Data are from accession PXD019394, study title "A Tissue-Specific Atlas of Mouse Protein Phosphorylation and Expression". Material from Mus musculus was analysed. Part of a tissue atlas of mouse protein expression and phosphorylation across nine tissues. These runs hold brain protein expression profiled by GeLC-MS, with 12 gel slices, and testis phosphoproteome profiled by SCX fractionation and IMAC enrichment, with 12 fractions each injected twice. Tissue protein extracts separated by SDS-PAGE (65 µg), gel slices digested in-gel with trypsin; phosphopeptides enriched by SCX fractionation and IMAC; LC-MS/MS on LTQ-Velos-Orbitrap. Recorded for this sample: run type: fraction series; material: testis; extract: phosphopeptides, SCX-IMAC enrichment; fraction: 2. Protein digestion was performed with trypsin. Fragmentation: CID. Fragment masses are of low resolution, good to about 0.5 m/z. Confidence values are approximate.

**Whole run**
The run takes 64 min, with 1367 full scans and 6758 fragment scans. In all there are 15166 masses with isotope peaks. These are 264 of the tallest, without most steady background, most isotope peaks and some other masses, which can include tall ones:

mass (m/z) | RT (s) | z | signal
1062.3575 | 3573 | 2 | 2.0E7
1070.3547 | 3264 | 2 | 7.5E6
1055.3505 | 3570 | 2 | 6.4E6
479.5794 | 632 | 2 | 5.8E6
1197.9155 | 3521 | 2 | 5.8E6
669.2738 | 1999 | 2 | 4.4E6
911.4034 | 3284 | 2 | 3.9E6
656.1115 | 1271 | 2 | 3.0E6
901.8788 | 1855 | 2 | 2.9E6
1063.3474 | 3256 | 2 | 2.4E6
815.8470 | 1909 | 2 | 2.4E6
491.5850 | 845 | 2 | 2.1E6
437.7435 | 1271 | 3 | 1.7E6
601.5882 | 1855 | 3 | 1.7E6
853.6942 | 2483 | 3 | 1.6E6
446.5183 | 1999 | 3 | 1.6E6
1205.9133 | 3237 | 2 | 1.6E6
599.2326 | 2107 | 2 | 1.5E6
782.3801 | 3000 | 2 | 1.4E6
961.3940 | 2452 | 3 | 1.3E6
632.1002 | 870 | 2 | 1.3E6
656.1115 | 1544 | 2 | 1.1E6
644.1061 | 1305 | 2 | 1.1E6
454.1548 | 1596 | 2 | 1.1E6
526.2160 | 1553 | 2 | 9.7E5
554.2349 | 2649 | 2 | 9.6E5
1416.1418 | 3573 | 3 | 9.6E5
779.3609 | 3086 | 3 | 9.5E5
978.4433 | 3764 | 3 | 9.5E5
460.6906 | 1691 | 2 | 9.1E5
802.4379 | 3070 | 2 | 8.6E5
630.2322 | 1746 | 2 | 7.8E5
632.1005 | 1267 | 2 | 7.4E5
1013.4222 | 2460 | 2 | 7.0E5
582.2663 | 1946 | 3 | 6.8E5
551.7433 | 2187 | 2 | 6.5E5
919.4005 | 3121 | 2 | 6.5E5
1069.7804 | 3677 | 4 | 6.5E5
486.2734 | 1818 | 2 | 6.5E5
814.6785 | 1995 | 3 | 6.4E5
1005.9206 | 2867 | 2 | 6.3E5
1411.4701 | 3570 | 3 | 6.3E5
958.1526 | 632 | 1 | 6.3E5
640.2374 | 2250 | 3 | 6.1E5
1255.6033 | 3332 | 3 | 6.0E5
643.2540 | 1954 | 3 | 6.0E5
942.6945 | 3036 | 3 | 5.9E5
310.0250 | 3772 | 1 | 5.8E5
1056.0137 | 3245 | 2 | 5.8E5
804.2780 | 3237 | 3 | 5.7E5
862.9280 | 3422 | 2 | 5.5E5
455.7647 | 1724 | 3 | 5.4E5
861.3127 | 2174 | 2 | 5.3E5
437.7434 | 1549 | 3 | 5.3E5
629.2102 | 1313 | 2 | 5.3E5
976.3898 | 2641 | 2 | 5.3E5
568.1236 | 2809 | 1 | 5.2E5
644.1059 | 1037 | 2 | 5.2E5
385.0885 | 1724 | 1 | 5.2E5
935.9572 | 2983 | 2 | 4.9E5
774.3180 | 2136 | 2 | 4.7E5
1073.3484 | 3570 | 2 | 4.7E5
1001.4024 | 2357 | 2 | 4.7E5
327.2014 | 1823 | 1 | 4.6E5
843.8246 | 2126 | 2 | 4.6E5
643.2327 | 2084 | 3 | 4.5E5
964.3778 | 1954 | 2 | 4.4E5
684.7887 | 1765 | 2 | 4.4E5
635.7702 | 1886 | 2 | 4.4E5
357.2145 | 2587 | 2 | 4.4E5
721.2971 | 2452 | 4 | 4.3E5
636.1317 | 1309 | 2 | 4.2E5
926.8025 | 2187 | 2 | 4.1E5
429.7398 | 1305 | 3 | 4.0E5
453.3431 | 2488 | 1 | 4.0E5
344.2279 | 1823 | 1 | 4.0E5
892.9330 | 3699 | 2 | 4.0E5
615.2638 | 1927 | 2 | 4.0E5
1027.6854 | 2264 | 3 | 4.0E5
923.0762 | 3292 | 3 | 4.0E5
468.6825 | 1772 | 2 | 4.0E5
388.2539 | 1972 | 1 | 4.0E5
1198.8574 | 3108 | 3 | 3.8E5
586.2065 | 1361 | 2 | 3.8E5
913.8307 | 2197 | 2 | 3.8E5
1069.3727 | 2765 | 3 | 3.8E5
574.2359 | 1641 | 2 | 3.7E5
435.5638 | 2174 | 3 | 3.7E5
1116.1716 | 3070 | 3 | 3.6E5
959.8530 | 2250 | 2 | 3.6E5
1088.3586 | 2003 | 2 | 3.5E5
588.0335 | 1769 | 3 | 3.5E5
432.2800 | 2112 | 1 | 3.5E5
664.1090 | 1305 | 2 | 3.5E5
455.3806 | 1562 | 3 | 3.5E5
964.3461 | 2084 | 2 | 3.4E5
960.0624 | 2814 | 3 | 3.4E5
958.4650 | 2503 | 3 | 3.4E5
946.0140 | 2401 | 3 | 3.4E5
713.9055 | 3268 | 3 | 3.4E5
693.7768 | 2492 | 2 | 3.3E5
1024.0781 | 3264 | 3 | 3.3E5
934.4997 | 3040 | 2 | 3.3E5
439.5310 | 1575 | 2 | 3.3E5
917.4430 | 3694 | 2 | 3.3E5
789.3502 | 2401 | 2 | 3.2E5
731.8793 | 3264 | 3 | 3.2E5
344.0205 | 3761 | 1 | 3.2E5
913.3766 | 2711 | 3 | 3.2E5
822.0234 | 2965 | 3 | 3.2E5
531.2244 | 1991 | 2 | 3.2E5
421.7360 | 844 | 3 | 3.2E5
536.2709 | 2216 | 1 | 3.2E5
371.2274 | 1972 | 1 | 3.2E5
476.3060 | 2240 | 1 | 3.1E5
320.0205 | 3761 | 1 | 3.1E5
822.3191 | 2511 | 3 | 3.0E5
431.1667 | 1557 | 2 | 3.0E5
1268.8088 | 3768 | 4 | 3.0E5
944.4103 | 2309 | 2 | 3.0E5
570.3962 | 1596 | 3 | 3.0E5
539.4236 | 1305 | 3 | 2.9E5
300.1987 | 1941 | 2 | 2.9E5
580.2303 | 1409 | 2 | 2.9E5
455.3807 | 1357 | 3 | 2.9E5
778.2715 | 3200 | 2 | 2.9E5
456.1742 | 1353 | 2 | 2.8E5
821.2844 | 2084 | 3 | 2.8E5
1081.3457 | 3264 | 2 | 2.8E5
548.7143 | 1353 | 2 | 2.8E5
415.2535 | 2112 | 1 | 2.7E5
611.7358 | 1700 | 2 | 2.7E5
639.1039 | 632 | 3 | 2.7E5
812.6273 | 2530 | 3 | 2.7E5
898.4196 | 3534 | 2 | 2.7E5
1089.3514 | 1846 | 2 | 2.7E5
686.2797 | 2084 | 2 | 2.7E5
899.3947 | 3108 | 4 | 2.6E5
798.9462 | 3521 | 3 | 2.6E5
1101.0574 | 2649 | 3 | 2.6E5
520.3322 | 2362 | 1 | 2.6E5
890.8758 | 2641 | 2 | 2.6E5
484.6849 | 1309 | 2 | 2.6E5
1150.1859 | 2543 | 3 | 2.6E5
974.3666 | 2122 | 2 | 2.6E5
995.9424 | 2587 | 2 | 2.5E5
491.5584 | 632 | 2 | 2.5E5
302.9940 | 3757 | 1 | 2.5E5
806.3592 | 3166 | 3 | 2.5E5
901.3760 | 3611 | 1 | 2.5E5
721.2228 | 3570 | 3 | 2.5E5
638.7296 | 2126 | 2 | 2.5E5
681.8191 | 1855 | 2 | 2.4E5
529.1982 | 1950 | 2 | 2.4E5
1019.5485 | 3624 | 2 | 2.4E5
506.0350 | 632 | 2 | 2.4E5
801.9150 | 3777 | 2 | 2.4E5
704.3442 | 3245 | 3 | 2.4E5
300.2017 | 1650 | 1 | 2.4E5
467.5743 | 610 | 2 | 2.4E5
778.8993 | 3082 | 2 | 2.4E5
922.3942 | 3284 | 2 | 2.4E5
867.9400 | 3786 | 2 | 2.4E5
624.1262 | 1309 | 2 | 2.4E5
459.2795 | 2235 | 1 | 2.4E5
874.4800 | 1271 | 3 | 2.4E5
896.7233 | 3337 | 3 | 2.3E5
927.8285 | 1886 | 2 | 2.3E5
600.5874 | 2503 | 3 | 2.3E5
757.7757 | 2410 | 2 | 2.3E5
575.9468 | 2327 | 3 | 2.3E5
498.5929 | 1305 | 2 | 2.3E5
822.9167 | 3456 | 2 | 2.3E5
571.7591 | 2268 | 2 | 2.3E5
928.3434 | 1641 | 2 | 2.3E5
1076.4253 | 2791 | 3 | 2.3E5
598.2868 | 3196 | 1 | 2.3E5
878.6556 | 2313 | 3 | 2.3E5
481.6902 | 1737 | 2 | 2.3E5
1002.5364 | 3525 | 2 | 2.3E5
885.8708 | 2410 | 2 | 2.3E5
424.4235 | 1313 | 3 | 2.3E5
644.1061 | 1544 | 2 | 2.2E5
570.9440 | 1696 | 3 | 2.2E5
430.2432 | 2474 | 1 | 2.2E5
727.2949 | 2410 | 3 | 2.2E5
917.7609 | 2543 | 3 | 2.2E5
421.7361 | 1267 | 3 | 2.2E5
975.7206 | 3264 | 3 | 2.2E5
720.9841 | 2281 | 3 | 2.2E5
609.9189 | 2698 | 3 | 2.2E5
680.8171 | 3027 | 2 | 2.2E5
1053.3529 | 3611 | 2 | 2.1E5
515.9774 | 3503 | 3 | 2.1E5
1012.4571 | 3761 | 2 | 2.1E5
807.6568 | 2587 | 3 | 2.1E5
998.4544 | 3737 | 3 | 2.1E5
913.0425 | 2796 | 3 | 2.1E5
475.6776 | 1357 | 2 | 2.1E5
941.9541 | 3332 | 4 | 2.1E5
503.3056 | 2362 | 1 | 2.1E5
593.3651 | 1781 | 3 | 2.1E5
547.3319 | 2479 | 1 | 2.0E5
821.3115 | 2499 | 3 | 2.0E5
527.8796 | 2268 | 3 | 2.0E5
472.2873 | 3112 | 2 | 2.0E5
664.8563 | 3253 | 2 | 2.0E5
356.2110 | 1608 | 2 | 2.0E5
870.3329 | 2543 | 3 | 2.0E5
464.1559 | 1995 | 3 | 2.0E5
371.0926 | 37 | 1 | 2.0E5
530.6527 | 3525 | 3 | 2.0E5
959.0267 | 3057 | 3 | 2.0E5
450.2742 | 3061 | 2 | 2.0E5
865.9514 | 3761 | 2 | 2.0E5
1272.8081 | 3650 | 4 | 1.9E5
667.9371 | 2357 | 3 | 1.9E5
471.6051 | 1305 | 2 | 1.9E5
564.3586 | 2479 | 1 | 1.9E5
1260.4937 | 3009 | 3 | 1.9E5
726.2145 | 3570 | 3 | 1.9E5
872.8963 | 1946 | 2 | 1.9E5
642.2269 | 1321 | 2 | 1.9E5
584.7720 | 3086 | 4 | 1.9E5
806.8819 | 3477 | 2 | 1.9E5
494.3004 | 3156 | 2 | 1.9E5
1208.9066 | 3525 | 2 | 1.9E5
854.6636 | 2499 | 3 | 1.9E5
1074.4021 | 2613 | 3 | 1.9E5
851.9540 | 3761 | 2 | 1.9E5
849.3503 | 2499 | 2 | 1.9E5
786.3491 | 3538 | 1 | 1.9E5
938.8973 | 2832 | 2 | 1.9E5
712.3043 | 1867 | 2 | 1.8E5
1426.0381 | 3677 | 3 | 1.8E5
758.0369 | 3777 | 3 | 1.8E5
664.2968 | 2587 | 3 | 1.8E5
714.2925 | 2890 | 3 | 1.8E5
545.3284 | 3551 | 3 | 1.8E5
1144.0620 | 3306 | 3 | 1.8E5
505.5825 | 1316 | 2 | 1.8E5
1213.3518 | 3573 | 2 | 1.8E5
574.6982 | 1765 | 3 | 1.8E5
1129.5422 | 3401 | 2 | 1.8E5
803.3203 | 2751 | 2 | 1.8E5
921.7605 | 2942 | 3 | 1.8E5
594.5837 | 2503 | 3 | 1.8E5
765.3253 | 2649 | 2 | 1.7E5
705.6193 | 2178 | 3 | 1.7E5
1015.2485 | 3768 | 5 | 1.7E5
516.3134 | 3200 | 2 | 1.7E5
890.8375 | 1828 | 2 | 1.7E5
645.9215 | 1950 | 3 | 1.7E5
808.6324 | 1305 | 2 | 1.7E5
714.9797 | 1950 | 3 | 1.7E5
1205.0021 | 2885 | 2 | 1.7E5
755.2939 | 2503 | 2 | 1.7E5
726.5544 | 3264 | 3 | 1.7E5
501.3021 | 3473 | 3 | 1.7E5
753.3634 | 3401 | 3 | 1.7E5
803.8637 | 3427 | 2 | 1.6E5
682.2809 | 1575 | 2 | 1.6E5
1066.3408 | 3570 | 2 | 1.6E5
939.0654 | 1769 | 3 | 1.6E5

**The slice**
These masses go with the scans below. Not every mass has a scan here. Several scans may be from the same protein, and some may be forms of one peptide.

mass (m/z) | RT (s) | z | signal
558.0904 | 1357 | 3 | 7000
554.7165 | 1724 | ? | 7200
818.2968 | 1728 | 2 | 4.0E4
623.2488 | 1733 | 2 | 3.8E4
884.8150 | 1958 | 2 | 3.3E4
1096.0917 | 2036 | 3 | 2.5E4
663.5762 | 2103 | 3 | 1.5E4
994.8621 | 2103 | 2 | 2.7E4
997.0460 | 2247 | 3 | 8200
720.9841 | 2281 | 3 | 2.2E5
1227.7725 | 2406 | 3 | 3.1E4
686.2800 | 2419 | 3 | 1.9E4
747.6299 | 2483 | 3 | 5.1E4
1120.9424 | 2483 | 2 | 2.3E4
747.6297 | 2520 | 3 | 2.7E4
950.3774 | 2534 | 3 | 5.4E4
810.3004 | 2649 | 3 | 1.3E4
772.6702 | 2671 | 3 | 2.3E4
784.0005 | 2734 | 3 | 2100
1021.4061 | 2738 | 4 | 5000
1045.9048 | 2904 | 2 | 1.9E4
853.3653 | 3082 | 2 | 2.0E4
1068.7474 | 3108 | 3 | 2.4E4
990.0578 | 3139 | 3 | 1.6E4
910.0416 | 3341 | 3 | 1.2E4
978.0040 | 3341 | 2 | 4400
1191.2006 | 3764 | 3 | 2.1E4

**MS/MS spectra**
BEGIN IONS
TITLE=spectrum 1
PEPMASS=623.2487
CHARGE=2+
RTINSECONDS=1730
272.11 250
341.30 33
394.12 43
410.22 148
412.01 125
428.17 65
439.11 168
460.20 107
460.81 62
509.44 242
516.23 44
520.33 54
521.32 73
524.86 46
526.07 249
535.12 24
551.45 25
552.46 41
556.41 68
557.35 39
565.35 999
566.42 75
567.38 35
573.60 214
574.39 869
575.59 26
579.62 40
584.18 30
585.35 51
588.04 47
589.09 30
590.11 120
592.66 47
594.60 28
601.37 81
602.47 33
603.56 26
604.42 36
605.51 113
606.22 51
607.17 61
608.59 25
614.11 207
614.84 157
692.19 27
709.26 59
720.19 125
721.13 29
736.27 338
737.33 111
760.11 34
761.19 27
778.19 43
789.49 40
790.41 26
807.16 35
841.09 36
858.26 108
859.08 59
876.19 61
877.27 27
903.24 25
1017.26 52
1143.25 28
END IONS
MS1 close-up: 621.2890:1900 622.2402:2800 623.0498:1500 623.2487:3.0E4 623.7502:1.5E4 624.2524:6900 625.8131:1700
Best candidate: LDNS[+79.9663]PISS[+79.9663]PR
Estimated confidence: 99%
Labelled peaks: {"y2": 272.11, "b4-H3PO4": 412.01, "y4-H3PO4": 428.17, "y3": 439.11, "y8-H3PO4(2+)": 460.20, "y8(2+)": 509.44, "y4": 526.07, "precursor-H3PO4(2+)": 574.39, "b5-NH3": 590.11, "b5": 607.17, "precursor-H2O(2+)": 614.11, "b7-H3PO4": 709.26, "b6": 720.19, "b6 isotope": 721.13, "y6": 736.27, "y6 isotope": 737.33, "b8-H3PO4": 876.19, "b8-H3PO4 isotope": 877.27, "y7": 903.24, "y8": 1017.26}

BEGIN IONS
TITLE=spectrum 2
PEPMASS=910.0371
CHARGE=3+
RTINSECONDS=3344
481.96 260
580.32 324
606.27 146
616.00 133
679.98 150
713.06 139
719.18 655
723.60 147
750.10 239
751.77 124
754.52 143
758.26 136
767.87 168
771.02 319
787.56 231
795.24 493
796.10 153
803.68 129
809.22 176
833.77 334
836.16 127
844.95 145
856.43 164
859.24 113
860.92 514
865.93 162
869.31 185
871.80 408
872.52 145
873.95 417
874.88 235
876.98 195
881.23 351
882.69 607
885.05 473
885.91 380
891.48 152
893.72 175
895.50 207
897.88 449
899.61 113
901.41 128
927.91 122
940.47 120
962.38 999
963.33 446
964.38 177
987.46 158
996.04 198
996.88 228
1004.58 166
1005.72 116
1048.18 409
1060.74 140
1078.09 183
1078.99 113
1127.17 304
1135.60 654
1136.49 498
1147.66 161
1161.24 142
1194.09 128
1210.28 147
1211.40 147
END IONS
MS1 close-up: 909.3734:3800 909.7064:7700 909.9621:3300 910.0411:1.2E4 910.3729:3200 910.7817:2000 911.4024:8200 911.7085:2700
Best candidate: ADDLDFET[+79.9663]GDAGASATFPMQ[+0.9840]C[+57.0215]SALR picked at isotope +1
Estimated confidence: 30%
Other candidates: ADDLDFETGDAGAS[+79.9663]ATFPMQC[+57.0215]SALR picked at isotope +2, probability 10%; ADDLDFET[+79.9663]GDAGASATFPMQC[+57.0215]SALR picked at isotope +2, probability 5%; none of these, probability 55%
Labelled peaks for the first candidate: {"y5": 606.27, "b13(2+)": 679.98, "b14(2+)": 723.60, "b16(2+)": 809.22, "b17-H2O(2+)": 873.95, "b17(2+) or b18-H3PO4(2+)": 882.69, "b8": 987.46, "b19(2+)": 996.88}

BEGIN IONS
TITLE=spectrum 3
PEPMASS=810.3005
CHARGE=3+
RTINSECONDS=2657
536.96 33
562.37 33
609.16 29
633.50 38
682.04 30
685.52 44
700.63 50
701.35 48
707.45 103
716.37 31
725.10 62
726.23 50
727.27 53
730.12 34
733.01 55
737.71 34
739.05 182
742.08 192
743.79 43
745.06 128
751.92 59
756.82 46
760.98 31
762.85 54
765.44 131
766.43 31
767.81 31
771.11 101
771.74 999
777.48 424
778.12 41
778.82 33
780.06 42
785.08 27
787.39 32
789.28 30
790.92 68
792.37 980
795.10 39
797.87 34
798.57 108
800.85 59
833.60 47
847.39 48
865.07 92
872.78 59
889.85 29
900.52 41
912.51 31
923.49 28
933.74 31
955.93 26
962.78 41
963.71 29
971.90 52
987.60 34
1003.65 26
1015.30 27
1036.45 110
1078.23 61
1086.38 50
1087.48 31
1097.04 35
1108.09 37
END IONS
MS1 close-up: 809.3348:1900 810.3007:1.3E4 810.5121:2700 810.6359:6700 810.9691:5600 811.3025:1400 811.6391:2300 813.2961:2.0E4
Best candidate: FS[+79.9663]HS[+79.9663]YLSDSDTEAKLTETS[+79.9663]A
Estimated confidence: 15%
Other candidates: FS[+79.9663]HS[+79.9663]YLSDSDTEAKLTET[+79.9663]SA, probability 10%; FSHSYLS[+79.9663]DS[+79.9663]DTEAKLTETS[+79.9663]A, probability 5%; FSHS[+79.9663]YLS[+79.9663]DSDTEAKLTETS[+79.9663]A, probability 5%; none of these, probability 65%
These differ only in where the modification sits.
Labelled peaks for the first candidate: {"y6": 701.35, "b13-H3PO4(2+)": 751.92, "b12(2+)": 765.44, "precursor-H3PO4(3+)": 777.48, "b14(2+)": 865.07, "y8": 900.52, "b17-H3PO4(2+)": 987.60, "b17(2+)": 1036.45, "b9-H3PO4": 1086.38, "b9-H3PO4 isotope": 1087.48}

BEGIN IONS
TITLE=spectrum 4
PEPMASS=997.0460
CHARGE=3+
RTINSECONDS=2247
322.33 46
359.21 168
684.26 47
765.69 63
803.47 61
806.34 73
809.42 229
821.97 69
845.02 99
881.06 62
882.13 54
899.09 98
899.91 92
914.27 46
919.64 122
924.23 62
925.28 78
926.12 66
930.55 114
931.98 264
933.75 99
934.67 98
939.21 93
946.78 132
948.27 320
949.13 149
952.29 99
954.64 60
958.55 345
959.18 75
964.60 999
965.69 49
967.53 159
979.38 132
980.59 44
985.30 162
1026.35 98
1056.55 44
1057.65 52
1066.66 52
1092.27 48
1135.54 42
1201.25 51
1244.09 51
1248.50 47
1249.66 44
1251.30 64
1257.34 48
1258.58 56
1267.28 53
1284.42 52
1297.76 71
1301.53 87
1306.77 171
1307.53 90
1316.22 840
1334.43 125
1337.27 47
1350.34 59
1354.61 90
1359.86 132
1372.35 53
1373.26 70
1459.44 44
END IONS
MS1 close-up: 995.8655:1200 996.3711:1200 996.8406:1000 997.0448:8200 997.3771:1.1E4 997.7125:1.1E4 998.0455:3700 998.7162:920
Best candidate: SISQSSTDSYSSAASYTDS[+79.9663]S[+79.9663]DDEVSPR
Estimated confidence: 40%
Other candidates: SISQSSTDSYSSAASYT[+79.9663]DSS[+79.9663]DDEVSPR, probability 15%; SISQSSTDSYSSAASYTDS[+79.9663]SDDEVS[+79.9663]PR, probability 10%; SISQSSTDSYSSAASYT[+79.9663]DS[+79.9663]SDDEVSPR, probability 10%; none of these, probability 25%
These differ only in where the modification sits.
Labelled peaks for the first candidate: {"y3": 359.21, "b8": 806.34, "y13(2+)": 809.42, "y14(2+)": 845.02, "b18(2+)": 919.64, "b19-H3PO4(2+)": 954.64, "y17-H2O(2+)": 958.55, "precursor-H3PO4(3+)": 964.60, "y17(2+)": 967.53, "b10": 1056.55, "b21-H2O(2+)": 1135.54, "y22(2+)": 1244.09, "y10-H2O": 1248.50, "y10-H2O isotope": 1249.66, "b24-H3PO4(2+)": 1267.28, "b13": 1301.53, "b24(2+)": 1316.22, "b14-H2O": 1354.61, "b25(2+)": 1359.86, "b15": 1459.44}

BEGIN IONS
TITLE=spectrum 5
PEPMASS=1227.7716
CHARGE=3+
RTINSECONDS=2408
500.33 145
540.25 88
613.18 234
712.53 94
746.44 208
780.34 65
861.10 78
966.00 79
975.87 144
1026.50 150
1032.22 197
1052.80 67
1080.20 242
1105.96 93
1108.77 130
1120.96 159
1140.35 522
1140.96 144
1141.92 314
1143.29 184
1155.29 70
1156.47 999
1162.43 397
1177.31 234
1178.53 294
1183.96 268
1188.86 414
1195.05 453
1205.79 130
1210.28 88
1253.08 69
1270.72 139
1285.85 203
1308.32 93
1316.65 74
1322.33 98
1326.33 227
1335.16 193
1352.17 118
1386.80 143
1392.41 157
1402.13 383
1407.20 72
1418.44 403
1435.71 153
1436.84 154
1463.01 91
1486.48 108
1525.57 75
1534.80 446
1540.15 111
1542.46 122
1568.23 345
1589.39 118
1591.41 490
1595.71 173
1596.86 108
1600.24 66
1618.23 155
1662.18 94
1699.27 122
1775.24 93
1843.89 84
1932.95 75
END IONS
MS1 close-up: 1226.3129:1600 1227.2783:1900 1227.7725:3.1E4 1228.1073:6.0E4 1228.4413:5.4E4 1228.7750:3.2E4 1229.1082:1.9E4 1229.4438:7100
Best candidate: EVEEDS[+79.9663]EDEEMSEDEDDS[+79.9663]S[+79.9663]GEEEVVIPQKK
Estimated confidence: 75%
Other candidates: none of these, probability 25%
Labelled peaks: {"y4": 500.33, "y5": 613.18, "y15-H3PO4(2+)": 861.10, "y17(2+)": 1032.22, "y27(3+)": 1108.77, "y19(2+)": 1140.35, "b9": 1141.92, "precursor-H3PO4(3+)": 1195.05, "y20(2+)": 1205.79, "b10-H2O": 1253.08, "y21(2+)": 1270.72, "y22-H3PO4(2+)": 1285.85, "b22-H3PO4(2+)": 1322.33, "y22(2+)": 1335.16, "b23-H3PO4(2+)": 1386.80, "y23(2+)": 1392.41, "b11": 1402.13, "b23(2+)": 1435.71, "b25-H2O(2+)": 1525.57, "b25(2+)": 1534.80, "y25(2+)": 1540.15, "b26-H3PO4(2+)": 1542.46, "y13": 1589.39, "b26(2+)": 1591.41, "b13-H2O": 1600.24, "b13": 1618.23, "y27(2+)": 1662.18}

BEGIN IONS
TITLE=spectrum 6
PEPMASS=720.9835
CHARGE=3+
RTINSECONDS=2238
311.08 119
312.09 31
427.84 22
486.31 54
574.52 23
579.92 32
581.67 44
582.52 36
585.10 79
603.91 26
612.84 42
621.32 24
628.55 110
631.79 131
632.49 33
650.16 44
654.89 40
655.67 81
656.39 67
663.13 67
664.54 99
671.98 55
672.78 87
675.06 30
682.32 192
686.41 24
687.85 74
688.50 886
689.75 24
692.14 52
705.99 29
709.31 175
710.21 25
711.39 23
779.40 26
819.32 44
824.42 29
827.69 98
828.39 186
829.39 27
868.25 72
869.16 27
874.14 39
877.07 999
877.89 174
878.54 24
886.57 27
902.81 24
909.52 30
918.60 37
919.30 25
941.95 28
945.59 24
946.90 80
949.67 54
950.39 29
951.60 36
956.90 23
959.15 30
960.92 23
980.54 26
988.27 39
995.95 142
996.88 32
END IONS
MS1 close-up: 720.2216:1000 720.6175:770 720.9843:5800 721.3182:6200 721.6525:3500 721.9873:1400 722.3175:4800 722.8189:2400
Best candidate: GIGT[+79.9663]PPNTT[+79.9663]PIKNGS[+79.9663]PEIK
Estimated confidence: 70%
Other candidates: GIGT[+79.9663]PPNT[+79.9663]TPIKNGS[+79.9663]PEIK, probability 25%
These differ only in where the modification sits.
Labelled peaks for the first candidate: {"b4-H3PO4": 311.08, "y4": 486.31, "y17-H3PO4(3+)": 631.79, "y17(3+)": 664.54, "y11(2+)": 672.78, "precursor-H3PO4(3+)": 688.50, "b14-H3PO4(2+)": 705.99, "y7": 824.42, "y14(2+)": 828.39, "y15(2+)": 877.07, "y17(2+)": 995.95}

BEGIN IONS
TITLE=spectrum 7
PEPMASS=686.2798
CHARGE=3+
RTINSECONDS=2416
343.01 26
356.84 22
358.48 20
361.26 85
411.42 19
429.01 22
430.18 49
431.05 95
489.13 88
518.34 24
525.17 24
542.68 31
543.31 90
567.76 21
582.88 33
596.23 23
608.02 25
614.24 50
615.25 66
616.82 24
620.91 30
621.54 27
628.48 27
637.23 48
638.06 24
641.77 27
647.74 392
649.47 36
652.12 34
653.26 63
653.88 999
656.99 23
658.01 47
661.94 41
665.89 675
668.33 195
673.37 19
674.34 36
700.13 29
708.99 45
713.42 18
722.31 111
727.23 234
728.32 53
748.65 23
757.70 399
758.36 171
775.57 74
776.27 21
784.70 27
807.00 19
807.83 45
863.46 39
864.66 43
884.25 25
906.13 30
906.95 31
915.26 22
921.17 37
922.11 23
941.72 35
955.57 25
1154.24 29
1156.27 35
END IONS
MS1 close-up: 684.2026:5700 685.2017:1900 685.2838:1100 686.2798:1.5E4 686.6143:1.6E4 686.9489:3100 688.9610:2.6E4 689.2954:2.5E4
Best candidate: SQIDVALS[+79.9663]QDS[+79.9663]TYQGER
Estimated confidence: 65%
Other candidates: SQIDVALS[+79.9663]QDST[+79.9663]YQGER, probability 30%
These differ only in where the modification sits.
Labelled peaks for the first candidate: {"y3": 361.26, "y4": 489.13, "y8(2+)": 518.34, "b5-H2O": 525.17, "b5": 543.31, "b6-H2O": 596.23, "b6": 614.24, "y10-H3PO4(2+)": 616.82, "y5": 652.12, "precursor-H3PO4(3+)": 653.88, "y10(2+)": 665.89, "y11(2+)": 722.31, "b7": 727.23, "b7 isotope": 728.32, "y12(2+)": 757.70}

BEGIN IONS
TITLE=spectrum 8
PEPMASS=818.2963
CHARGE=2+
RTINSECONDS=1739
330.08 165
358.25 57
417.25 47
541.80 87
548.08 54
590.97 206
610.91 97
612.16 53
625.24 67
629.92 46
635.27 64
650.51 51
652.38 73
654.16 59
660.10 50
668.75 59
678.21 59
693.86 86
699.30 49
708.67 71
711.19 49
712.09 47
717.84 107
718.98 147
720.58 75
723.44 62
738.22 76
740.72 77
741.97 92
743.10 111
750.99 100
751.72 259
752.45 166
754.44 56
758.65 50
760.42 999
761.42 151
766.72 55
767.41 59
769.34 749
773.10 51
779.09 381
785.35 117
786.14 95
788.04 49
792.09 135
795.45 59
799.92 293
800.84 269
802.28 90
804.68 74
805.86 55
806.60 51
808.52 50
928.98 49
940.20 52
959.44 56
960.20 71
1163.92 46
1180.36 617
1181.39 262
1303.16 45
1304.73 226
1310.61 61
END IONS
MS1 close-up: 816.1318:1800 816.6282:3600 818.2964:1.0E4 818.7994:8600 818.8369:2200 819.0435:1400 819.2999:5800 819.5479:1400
Best candidate: NSSS[+79.9663]PPS[+79.9663]PSSMNQR
Estimated confidence: 60%
Other candidates: NSSS[+79.9663]PPSPS[+79.9663]SMNQR, probability 25%
These differ only in where the modification sits.
Labelled peaks for the first candidate: {"b4-H3PO4": 358.25, "y3": 417.25, "y10-H3PO4(2+)": 541.80, "y4": 548.08, "y10(2+)": 590.97, "y11-H3PO4(2+)": 625.24, "y5": 635.27, "y12-H3PO4(2+)": 668.75, "y12(2+)": 717.84, "y13-H2O(2+)": 752.45, "precursor-H3PO4(2+)": 769.34, "y7-NH3": 802.28, "y10": 1180.36, "y10 isotope": 1181.39}

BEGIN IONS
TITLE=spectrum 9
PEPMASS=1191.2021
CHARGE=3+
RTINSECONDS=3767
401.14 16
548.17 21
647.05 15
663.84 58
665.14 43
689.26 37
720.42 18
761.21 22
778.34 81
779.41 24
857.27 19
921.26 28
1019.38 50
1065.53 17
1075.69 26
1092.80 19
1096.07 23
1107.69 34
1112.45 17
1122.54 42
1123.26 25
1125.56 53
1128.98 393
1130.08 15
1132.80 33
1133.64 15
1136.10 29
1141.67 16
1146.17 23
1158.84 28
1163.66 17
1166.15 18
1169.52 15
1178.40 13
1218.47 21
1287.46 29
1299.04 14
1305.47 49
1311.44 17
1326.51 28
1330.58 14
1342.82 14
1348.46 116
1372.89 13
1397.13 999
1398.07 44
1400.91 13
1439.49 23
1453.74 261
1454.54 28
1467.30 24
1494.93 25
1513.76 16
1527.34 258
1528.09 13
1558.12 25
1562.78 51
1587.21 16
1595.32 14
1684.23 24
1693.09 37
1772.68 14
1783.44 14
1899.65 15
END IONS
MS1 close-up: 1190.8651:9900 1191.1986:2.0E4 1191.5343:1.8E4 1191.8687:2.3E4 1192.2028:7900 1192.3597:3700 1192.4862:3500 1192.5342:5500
Best candidate: DAPYAFLPSWYVETM[+15.9949]TQDLPPLSKT[+79.9663]PS[+79.9663]PKD picked at isotope +1
Estimated confidence: 45%
Other candidates: DAPYAFLPSWYVETM[+15.9949]TQDLPPLS[+79.9663]KTPS[+79.9663]PKD picked at isotope +1, probability 35%; DAPYAFLPSWYVETM[+15.9949]TQDLPPLS[+79.9663]KT[+79.9663]PSPKD picked at isotope +1, probability 15%
These differ only in where the modification sits.
Labelled peaks for the first candidate: {"y11(2+)": 663.84, "b6": 665.14, "b7": 778.34, "b7 isotope": 779.41, "y8-H3PO4": 921.26, "y8": 1019.38, "y28(3+)": 1128.98, "y11": 1326.51, "y22(2+)": 1348.46, "y23(2+)": 1397.13, "y12": 1439.49, "y24(2+)": 1453.74, "y25(2+)": 1527.34, "b27-H3PO4(2+)": 1558.12, "y26(2+)": 1562.78}

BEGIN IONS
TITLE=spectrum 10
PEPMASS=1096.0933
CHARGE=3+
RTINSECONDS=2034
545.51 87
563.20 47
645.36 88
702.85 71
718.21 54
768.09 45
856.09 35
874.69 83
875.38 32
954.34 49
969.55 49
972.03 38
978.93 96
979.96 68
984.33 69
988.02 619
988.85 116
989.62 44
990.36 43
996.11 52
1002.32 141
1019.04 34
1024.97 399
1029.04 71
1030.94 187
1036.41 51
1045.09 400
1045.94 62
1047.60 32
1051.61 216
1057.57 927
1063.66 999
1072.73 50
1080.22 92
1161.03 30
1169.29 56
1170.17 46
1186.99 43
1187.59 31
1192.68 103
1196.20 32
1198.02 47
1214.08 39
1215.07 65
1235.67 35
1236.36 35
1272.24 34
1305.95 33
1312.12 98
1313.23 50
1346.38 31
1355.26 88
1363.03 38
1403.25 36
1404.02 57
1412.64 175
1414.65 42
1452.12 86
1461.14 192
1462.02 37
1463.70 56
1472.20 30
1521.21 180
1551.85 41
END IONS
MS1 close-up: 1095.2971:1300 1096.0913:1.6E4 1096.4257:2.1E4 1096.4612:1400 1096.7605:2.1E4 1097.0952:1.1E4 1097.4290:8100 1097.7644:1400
Best candidate: ALT[+79.9663]PDS[+79.9663]ASS[+79.9663]GANPESQEDAETPAKEDSDVK
Estimated confidence: 50%
Other candidates: ALT[+79.9663]PDS[+79.9663]AS[+79.9663]SGANPESQEDAETPAKEDSDVK, probability 30%; ALT[+79.9663]PDSAS[+79.9663]S[+79.9663]GANPESQEDAETPAKEDSDVK, probability 15%
These differ only in where the modification sits.
Labelled peaks for the first candidate: {"y10(2+)": 545.51, "y5": 563.20, "y12(2+)": 645.36, "b7-H3PO4": 718.21, "y16(2+)": 874.69, "b9-H3PO4": 972.03, "y18-H2O(2+)": 978.93, "y18(2+)": 988.02, "b10-H3PO4": 1029.04, "y19(2+)": 1045.09, "precursor-H3PO4(3+)": 1063.66, "y20(2+)": 1080.22, "y23-H3PO4(2+)": 1186.99, "y22(2+)": 1192.68, "b12-H3PO4": 1214.08, "y25-H3PO4(2+)": 1305.95, "b12": 1312.12, "y25(2+)": 1355.26, "y26(2+)": 1412.64, "b27-H3PO4(2+)": 1414.65, "y27-H2O(2+)": 1452.12, "y27(2+)": 1461.14, "b28-H3PO4(2+)": 1472.20}

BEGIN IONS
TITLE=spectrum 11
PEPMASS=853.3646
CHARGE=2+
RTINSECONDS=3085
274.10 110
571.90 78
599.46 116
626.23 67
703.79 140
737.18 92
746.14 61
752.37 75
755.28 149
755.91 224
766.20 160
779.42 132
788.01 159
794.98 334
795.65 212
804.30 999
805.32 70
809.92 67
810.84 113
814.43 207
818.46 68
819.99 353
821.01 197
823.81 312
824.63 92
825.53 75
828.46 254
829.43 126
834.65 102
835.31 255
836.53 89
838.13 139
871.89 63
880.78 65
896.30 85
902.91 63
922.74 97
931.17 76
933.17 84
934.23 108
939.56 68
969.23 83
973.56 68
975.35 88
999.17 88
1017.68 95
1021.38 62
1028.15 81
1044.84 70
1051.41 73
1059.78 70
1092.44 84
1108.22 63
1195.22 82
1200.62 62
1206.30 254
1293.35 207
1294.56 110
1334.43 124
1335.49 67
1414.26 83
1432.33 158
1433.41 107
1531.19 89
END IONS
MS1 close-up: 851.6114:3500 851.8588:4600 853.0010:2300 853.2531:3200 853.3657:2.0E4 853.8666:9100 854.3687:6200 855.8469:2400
Best candidate: ALDLSSWS[+79.9663]S[+79.9663]PEVVR
Estimated confidence: 90%
Other candidates: ALDLSS[+79.9663]WSS[+79.9663]PEVVR, probability 5%
These differ only in where the modification sits.
Labelled peaks for the first candidate: {"y2": 274.10, "y11(2+)": 703.79, "y12-H2O(2+)": 752.37, "b7-H2O": 755.28, "y6": 766.20, "precursor-H3PO4(2+)": 804.30, "y7-H3PO4": 835.31, "y7": 933.17, "y8-H3PO4": 1021.38, "y9-H3PO4": 1108.22, "y9": 1206.30, "y10": 1293.35, "b12-H3PO4": 1334.43, "b12-H3PO4 isotope": 1335.49, "b12": 1432.33, "b12 isotope": 1433.41}

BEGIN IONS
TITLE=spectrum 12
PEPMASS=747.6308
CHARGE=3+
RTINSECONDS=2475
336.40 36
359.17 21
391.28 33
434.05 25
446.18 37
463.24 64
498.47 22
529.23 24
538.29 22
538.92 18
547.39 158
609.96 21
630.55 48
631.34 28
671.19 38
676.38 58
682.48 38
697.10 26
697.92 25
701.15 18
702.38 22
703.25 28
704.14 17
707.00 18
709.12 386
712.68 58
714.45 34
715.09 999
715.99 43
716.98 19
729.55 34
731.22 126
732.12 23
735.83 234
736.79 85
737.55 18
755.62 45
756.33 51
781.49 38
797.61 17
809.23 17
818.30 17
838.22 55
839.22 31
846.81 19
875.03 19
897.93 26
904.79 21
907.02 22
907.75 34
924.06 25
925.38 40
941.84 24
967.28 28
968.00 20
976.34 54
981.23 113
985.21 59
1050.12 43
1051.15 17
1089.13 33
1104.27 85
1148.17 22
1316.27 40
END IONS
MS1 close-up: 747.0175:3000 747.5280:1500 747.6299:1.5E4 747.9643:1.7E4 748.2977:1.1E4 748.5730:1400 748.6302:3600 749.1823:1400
Best candidate: C[+57.0215]IC[+57.0215]PSLSYS[+79.9663]PASS[+79.9663]PQSSPR
Estimated confidence: 95%
Labelled peaks: {"y3": 359.17, "b3": 434.05, "y4": 446.18, "y10(2+)": 547.39, "y11(2+)": 630.55, "y6": 671.19, "b12(2+)": 702.38, "precursor-H3PO4(3+)": 715.09, "b6": 731.22, "b6 isotope": 732.12, "y13(2+)": 755.62, "y7": 838.22, "y7 isotope": 839.22, "y8": 925.38, "b16(2+)": 941.84, "b8": 981.23, "b9": 1148.17, "b11": 1316.27}

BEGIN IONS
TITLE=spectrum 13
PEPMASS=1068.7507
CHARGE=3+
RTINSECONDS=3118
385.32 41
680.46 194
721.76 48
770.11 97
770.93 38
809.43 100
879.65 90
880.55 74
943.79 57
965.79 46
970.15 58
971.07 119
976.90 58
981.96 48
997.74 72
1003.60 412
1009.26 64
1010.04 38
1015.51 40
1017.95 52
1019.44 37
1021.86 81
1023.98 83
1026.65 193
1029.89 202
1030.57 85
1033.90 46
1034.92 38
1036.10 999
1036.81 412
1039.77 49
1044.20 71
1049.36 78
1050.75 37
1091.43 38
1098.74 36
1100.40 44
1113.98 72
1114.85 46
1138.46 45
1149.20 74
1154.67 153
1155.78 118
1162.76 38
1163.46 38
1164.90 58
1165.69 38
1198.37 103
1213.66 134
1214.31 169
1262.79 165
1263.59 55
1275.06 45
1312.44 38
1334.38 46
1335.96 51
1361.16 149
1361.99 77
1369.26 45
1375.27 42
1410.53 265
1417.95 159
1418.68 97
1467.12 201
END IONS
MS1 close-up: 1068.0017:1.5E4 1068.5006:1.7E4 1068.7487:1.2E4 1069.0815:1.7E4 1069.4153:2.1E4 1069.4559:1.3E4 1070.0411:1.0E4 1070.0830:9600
Best candidate: RNPWS[+79.9663]DDES[+79.9663]KS[+79.9663]ES[+79.9663]DLEEAEPVVIPR
Estimated confidence: 80%
Other candidates: none of these, probability 20%
Labelled peaks: {"y3": 385.32, "y6": 680.46, "y7": 809.43, "b15(2+)": 1033.90, "precursor-H3PO4(3+)": 1036.10, "b16-H3PO4(2+)": 1049.36, "b17-H3PO4(2+)": 1113.98, "b17(2+)": 1162.76, "b18(2+)": 1198.37, "b19-H3PO4(2+)": 1214.31, "b19(2+) or b20-H3PO4(2+)": 1262.79, "b21(2+)": 1361.16, "b10": 1375.27, "b23-H3PO4(2+)": 1417.95}

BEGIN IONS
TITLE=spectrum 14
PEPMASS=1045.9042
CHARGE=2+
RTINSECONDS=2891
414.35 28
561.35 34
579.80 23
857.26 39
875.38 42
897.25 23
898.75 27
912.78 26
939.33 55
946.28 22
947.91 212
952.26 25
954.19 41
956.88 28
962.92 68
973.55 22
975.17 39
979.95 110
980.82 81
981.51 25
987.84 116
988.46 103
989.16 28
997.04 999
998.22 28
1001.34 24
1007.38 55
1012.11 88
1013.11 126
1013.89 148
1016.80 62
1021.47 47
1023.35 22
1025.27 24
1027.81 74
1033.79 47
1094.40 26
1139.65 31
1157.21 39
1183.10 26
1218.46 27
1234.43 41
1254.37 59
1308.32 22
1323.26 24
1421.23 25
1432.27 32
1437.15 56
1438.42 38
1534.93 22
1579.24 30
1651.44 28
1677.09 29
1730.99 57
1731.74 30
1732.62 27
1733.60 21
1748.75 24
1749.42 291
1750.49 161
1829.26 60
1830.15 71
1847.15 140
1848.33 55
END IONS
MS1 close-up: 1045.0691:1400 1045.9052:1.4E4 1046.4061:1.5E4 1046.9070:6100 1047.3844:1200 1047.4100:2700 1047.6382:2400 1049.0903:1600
Best candidate: IVETINS[+79.9663]DS[+79.9663]DS[+79.9663]EFGIPK
Estimated confidence: 80%
Other candidates: IVET[+79.9663]INSDS[+79.9663]DS[+79.9663]EFGIPK, probability 15%
These differ only in where the modification sits.
Labelled peaks for the first candidate: {"y7": 857.26, "b8": 952.26, "y8-H2O": 954.19, "precursor-H3PO4(2+)": 997.04, "b9-H3PO4": 1021.47, "b10": 1234.43, "y10": 1254.37, "y11-H3PO4": 1323.26, "y11": 1421.23, "b12-H3PO4": 1432.27, "b13-H3PO4": 1579.24, "y14-H3PO4": 1651.44, "y14": 1749.42, "y14 isotope": 1750.49}

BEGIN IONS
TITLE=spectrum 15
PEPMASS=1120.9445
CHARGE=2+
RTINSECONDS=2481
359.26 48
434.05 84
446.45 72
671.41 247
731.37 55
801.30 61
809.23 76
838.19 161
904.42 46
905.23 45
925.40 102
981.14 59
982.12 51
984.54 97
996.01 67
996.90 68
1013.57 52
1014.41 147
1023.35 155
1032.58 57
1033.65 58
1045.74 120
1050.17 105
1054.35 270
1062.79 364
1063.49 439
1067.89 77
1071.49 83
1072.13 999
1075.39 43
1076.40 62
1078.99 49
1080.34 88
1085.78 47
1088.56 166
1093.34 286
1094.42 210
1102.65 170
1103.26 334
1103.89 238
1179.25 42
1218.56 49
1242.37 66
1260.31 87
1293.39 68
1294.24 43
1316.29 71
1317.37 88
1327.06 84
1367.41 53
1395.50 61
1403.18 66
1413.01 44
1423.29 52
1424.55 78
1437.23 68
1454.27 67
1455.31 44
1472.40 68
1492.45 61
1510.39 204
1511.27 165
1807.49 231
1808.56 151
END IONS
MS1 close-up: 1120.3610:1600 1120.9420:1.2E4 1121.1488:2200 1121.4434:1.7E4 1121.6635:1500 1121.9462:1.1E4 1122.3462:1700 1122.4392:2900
Same neutral mass as scan 12, at another charge and at about the same time. Shared peaks include scan 12's b3, b6, b8, b11, y3, y6, y7 and y8.
Best candidate: C[+57.0215]IC[+57.0215]PSLSYS[+79.9663]PASS[+79.9663]PQSSPR
Estimated confidence: 95%
Labelled peaks: {"y3": 359.26, "b3": 434.05, "y6": 671.41, "b6": 731.37, "y7": 838.19, "y16(2+)": 904.42, "y8": 925.40, "b8": 981.14, "y17(2+)": 984.54, "b9-H3PO4": 1050.17, "precursor-H3PO4(2+)": 1072.13, "y10-H2O": 1075.39, "y10-NH3": 1076.40, "y10": 1093.34, "y10 isotope": 1094.42, "b11-H3PO4": 1218.56, "y11-H2O": 1242.37, "y11": 1260.31, "b11": 1316.29, "y12": 1423.29, "b13-H3PO4": 1472.40, "y13-H2O": 1492.45, "y13": 1510.39, "y13 isotope": 1511.27, "y16": 1807.49, "y16 isotope": 1808.56}

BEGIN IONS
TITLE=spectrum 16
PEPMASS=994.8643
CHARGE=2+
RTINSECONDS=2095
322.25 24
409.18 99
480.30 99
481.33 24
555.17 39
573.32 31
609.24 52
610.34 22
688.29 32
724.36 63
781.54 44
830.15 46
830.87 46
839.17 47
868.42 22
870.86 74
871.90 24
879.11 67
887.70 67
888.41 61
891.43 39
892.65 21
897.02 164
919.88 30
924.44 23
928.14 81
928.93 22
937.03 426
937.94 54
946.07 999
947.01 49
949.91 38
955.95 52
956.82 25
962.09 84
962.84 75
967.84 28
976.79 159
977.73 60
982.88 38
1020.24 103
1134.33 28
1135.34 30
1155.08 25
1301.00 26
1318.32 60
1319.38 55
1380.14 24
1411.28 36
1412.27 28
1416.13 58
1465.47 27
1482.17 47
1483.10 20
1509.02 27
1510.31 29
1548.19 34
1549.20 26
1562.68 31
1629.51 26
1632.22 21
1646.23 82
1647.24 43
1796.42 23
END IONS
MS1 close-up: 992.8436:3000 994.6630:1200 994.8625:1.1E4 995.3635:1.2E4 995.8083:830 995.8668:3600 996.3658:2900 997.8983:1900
Best candidate: TLQTEDS[+79.9663]NS[+79.9663]EDEASFR
Estimated confidence: 98%
Labelled peaks: {"y2": 322.25, "y3": 409.18, "y4": 480.30, "y4 isotope": 481.33, "b5-H2O": 555.17, "b5": 573.32, "y5": 609.24, "y5 isotope": 610.34, "b6": 688.29, "y6": 724.36, "y14(2+)": 887.70, "precursor-H3PO4(2+)": 946.07, "y8": 1020.24, "y9": 1134.33, "y11-H3PO4": 1318.32, "y11-H3PO4 isotope": 1319.38, "b12-H3PO4": 1411.28, "b12-H3PO4 isotope": 1412.27, "y13-NH3": 1629.51, "y13": 1646.23, "y13 isotope": 1647.24, "b15-H2O": 1796.42}

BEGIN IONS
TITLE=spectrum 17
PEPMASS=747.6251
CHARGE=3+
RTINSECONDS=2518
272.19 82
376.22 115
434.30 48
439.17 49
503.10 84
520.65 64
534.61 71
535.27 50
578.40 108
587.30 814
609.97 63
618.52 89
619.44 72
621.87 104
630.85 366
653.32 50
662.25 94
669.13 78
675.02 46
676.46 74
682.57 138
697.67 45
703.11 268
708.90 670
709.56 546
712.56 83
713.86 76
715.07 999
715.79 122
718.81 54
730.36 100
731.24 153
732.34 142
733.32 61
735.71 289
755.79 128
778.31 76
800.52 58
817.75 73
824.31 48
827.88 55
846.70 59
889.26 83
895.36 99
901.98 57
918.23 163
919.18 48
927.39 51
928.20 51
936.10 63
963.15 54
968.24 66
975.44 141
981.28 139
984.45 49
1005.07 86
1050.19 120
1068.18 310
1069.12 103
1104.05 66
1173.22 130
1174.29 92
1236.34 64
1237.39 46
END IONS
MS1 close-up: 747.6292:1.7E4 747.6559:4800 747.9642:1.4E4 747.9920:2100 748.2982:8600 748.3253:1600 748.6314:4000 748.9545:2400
Same precursor as scan 12. A modification may sit on another residue here, which would move the fragments between the two sites. Shared peaks include scan 12's b6, b8, y11(2+) and y13(2+).
Best candidate: C[+57.0215]IC[+57.0215]PSLSYSPASS[+79.9663]PQSS[+79.9663]PR
Estimated confidence: 85%
Other candidates: none of these, probability 15%
Labelled peaks: {"y2": 272.19, "y6(2+)": 376.22, "y3": 439.17, "a4 or y8(2+)": 503.10, "b9(2+)": 534.61, "y10(2+)": 587.30, "b11(2+)": 618.52, "y11(2+)": 630.85, "b12(2+)": 662.25, "y12(2+)": 712.56, "precursor-H3PO4(3+)": 715.07, "b6": 731.24, "y13(2+)": 755.79, "y15-H2O(2+)": 846.70, "y16-H2O(2+)": 895.36, "b16(2+)": 901.98, "y7": 918.23, "y7 isotope": 919.18, "y17-H2O(2+)": 975.44, "b8": 981.28, "y17(2+)": 984.45, "b9": 1068.18, "b9 isotope": 1069.12, "y10": 1173.22, "y10 isotope": 1174.29, "b11": 1236.34, "b11 isotope": 1237.39}

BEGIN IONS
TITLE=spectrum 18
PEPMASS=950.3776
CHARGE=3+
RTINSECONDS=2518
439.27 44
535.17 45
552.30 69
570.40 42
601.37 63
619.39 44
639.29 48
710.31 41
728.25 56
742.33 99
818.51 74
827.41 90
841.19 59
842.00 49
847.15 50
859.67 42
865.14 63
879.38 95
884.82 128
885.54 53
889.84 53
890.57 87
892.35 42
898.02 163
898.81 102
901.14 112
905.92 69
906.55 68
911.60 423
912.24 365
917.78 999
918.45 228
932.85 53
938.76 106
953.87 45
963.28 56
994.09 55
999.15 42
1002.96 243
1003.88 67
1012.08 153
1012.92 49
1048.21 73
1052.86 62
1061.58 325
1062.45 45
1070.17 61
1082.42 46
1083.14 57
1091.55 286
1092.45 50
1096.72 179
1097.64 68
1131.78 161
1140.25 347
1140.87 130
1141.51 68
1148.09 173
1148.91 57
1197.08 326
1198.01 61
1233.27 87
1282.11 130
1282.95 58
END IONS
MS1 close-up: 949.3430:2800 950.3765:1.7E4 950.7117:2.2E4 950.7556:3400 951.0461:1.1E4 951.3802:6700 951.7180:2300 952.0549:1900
Best candidate: no peptide assigned

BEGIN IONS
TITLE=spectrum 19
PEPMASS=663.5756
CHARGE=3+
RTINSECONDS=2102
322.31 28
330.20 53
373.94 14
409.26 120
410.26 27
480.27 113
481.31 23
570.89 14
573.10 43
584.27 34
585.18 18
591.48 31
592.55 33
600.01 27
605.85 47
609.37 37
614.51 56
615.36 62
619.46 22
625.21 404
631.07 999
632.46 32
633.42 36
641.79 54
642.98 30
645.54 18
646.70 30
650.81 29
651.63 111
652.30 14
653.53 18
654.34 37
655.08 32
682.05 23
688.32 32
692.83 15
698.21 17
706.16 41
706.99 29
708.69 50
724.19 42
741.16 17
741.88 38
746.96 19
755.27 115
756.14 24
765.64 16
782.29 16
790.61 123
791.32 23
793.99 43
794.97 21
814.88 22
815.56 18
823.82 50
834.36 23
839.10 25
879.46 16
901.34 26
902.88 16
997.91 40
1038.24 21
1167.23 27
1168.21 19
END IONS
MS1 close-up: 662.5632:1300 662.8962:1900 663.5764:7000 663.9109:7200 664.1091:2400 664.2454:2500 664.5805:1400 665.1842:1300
The same neutral mass as scan 16, at another charge and at about the same time. The peaks in common include scan 16's b6, y2, y3, y4 and y5.
Best candidate: TLQTEDS[+79.9663]NS[+79.9663]EDEASFR
Estimated confidence: 95%
Labelled peaks: {"y2": 322.31, "y3": 409.26, "y3 isotope": 410.26, "y4": 480.27, "y4 isotope": 481.31, "b10-H3PO4(2+)": 584.27, "y5": 609.37, "precursor-H3PO4(3+)": 631.07, "b10(2+)": 633.42, "b11-H3PO4(2+)": 641.79, "y10(2+)": 651.63, "b6": 688.32, "y11(2+)": 708.69, "b13-H3PO4(2+)": 741.88, "b12(2+)": 755.27, "b13(2+)": 790.61, "y13(2+)": 823.82, "b14(2+)": 834.36}

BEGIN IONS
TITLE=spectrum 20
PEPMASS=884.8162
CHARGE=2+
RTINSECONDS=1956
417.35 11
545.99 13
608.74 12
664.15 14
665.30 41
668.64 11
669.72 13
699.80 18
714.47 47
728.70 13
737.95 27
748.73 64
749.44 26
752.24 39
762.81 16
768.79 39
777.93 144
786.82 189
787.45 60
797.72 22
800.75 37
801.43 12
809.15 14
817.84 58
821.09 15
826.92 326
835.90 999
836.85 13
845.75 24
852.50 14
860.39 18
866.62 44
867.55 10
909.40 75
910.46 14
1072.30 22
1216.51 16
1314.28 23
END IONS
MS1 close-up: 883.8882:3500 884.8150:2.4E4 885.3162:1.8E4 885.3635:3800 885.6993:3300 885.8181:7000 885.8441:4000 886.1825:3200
Best candidate: S[+79.9663]SSLGS[+79.9663]T[+79.9663]PHEELER
Estimated confidence: 55%
Other candidates: SSS[+79.9663]LGS[+79.9663]T[+79.9663]PHEELER, probability 30%; none of these, probability 15%
These differ only in where the modification sits.
Labelled peaks for the first candidate: {"y11-H3PO4(2+)": 665.30, "y11(2+)": 714.47, "y13-H3PO4(2+)": 752.24, "b13(2+)": 797.72, "precursor-H3PO4(2+)": 835.90, "y7": 909.40, "y7 isotope": 910.46, "y8-H2O": 1072.30, "y10-H3PO4": 1216.51, "y10": 1314.28}

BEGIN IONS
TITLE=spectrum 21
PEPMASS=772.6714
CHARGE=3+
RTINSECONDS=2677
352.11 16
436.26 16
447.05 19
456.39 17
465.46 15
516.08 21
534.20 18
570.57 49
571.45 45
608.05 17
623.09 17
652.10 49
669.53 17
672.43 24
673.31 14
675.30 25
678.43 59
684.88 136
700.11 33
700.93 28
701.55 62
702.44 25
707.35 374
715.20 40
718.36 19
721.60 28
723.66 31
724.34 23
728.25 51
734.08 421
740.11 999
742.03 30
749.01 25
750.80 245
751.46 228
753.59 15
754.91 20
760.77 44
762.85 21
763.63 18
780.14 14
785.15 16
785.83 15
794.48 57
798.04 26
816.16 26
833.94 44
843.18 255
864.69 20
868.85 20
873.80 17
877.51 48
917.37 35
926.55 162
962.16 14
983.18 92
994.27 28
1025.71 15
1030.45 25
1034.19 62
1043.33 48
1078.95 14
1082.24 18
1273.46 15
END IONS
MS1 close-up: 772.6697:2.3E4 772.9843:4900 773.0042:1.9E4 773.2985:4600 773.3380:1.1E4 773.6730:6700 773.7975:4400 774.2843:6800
Best candidate: S[+79.9663]PSLS[+79.9663]PSPPS[+79.9663]PIEKTPLGER
Estimated confidence: 70%
Other candidates: S[+79.9663]PSLSPS[+79.9663]PPS[+79.9663]PIEKTPLGER, probability 5%; SPS[+79.9663]LS[+79.9663]PSPPS[+79.9663]PIEKTPLGER, probability 5%; none of these, probability 20%
These differ only in where the modification sits.
Labelled peaks for the first candidate: {"y10(2+)": 570.57, "y6": 672.43, "y18(3+)": 684.88, "precursor-H3PO4(3+)": 740.11, "y13(2+)": 750.80, "b7": 816.16, "y15(2+)": 843.18, "y16-H3PO4(2+)": 877.51, "y16(2+)": 926.55, "y17(2+)": 983.18}

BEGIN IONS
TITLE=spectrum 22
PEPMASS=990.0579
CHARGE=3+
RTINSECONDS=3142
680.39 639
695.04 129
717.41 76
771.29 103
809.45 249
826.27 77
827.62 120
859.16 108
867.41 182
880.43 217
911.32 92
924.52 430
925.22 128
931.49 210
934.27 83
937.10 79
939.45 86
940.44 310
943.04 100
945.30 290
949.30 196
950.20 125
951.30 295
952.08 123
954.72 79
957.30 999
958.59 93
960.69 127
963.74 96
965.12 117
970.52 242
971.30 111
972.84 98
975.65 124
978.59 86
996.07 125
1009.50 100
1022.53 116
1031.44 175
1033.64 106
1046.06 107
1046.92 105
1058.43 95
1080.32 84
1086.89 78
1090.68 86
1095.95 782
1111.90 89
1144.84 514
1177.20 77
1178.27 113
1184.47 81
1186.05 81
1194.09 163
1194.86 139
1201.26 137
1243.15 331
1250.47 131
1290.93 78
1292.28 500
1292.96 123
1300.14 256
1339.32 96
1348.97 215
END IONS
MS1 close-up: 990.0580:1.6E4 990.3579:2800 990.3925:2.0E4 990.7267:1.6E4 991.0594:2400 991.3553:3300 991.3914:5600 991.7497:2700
Best candidate: NPWSDDES[+79.9663]KS[+79.9663]ES[+79.9663]DLEEAEPVVIPR
Estimated confidence: 40%
Other candidates: NPWS[+79.9663]DDES[+79.9663]KSES[+79.9663]DLEEAEPVVIPR, probability 15%; NPWS[+79.9663]DDES[+79.9663]KS[+79.9663]ESDLEEAEPVVIPR, probability 15%; none of these, probability 30%
These differ only in where the modification sits.
Labelled peaks for the first candidate: {"y6": 680.39, "y7": 809.45, "b7-H2O": 826.27, "b13(2+)": 859.16, "y8": 880.43, "b15-H3PO4(2+)": 931.49, "precursor-H3PO4(3+)": 957.30, "b16-H3PO4(2+)": 996.07, "y9": 1009.50, "b17-H3PO4(2+)": 1031.44, "b17(2+)": 1080.32, "b18-H3PO4(2+)": 1095.95, "b18(2+)": 1144.84, "b20(2+)": 1243.15, "b21(2+)": 1292.28, "b22-H3PO4(2+)": 1300.14, "b22(2+) or b23-H3PO4(2+)": 1348.97}

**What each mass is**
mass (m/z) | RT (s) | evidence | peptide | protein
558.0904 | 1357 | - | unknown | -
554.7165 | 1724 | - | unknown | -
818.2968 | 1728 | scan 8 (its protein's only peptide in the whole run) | NSSS[+79.9663]PPS[+79.9663]PSSMNQR (site uncertain) | Irf2bp2 (rests on one peptide)
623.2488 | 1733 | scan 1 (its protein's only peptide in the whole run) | LDNS[+79.9663]PISS[+79.9663]PR | Zfc3h1 (rests on one peptide)
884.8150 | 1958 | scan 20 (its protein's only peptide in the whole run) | S[+79.9663]SSLGS[+79.9663]T[+79.9663]PHEELER (uncertain) | Eif4enif1, if the peptide is right (rests on one peptide)
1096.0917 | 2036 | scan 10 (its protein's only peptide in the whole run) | ALT[+79.9663]PDS[+79.9663]ASS[+79.9663]GANPESQEDAETPAKEDSDVK (site uncertain) | Plekho2 (rests on one peptide)
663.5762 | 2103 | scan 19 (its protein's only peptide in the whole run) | TLQTEDS[+79.9663]NS[+79.9663]EDEASFR | Mllt1 (rests on one peptide)
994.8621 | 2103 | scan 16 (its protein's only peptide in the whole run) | TLQTEDS[+79.9663]NS[+79.9663]EDEASFR | Mllt1 (rests on one peptide)
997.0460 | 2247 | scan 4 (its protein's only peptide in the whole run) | SISQSSTDSYSSAASYTDS[+79.9663]S[+79.9663]DDEVSPR (only a guess) | Ahcyl1, if the peptide is right (rests on one peptide)
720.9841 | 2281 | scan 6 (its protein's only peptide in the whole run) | GIGT[+79.9663]PPNTT[+79.9663]PIKNGS[+79.9663]PEIK (site uncertain) | Nsd2 (rests on one peptide)
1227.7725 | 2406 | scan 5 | EVEEDS[+79.9663]EDEEMSEDEDDS[+79.9663]S[+79.9663]GEEEVVIPQKK (uncertain) | Ncl, if the peptide is right
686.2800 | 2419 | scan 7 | SQIDVALS[+79.9663]QDS[+79.9663]TYQGER (site uncertain) | Upf1
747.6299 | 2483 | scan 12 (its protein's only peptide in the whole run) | C[+57.0215]IC[+57.0215]PSLSYS[+79.9663]PASS[+79.9663]PQSSPR | Camkk2 (or a close relative) (rests on one peptide)
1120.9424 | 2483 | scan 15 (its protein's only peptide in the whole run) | C[+57.0215]IC[+57.0215]PSLSYS[+79.9663]PASS[+79.9663]PQSSPR | Camkk2 (or a close relative) (rests on one peptide)
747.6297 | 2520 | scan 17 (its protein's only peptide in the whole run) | C[+57.0215]IC[+57.0215]PSLSYSPASS[+79.9663]PQSS[+79.9663]PR | Camkk2 (or a close relative) (rests on one peptide)
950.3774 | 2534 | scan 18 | unknown | -
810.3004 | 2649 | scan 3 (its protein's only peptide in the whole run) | FS[+79.9663]HS[+79.9663]YLSDSDTEAKLTETS[+79.9663]A (only a guess) | Myo18a, if the peptide is right (rests on one peptide)
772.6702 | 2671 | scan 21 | S[+79.9663]PSLS[+79.9663]PSPPS[+79.9663]PIEKTPLGER (site uncertain) | Map1b
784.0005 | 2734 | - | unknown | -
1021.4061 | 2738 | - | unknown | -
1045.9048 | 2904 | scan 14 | IVETINS[+79.9663]DS[+79.9663]DS[+79.9663]EFGIPK (site uncertain) | Top2b
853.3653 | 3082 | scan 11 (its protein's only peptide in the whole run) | ALDLSSWS[+79.9663]S[+79.9663]PEVVR (site uncertain) | Pcnt (rests on one peptide)
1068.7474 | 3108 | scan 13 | RNPWS[+79.9663]DDES[+79.9663]KS[+79.9663]ES[+79.9663]DLEEAEPVVIPR (uncertain) | Top2b, if the peptide is right
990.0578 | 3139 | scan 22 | NPWSDDES[+79.9663]KS[+79.9663]ES[+79.9663]DLEEAEPVVIPR (only a guess) | Top2b, if the peptide is right
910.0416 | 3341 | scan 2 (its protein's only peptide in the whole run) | ADDLDFET[+79.9663]GDAGASATFPMQ[+0.9840]C[+57.0215]SALR picked at isotope +1 (only a guess) | Ptms, if the peptide is right (rests on one peptide)
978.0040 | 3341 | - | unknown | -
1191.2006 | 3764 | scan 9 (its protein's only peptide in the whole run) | DAPYAFLPSWYVETM[+15.9949]TQDLPPLSKT[+79.9663]PS[+79.9663]PKD picked at isotope +1 (site uncertain) | Dxo (rests on one peptide)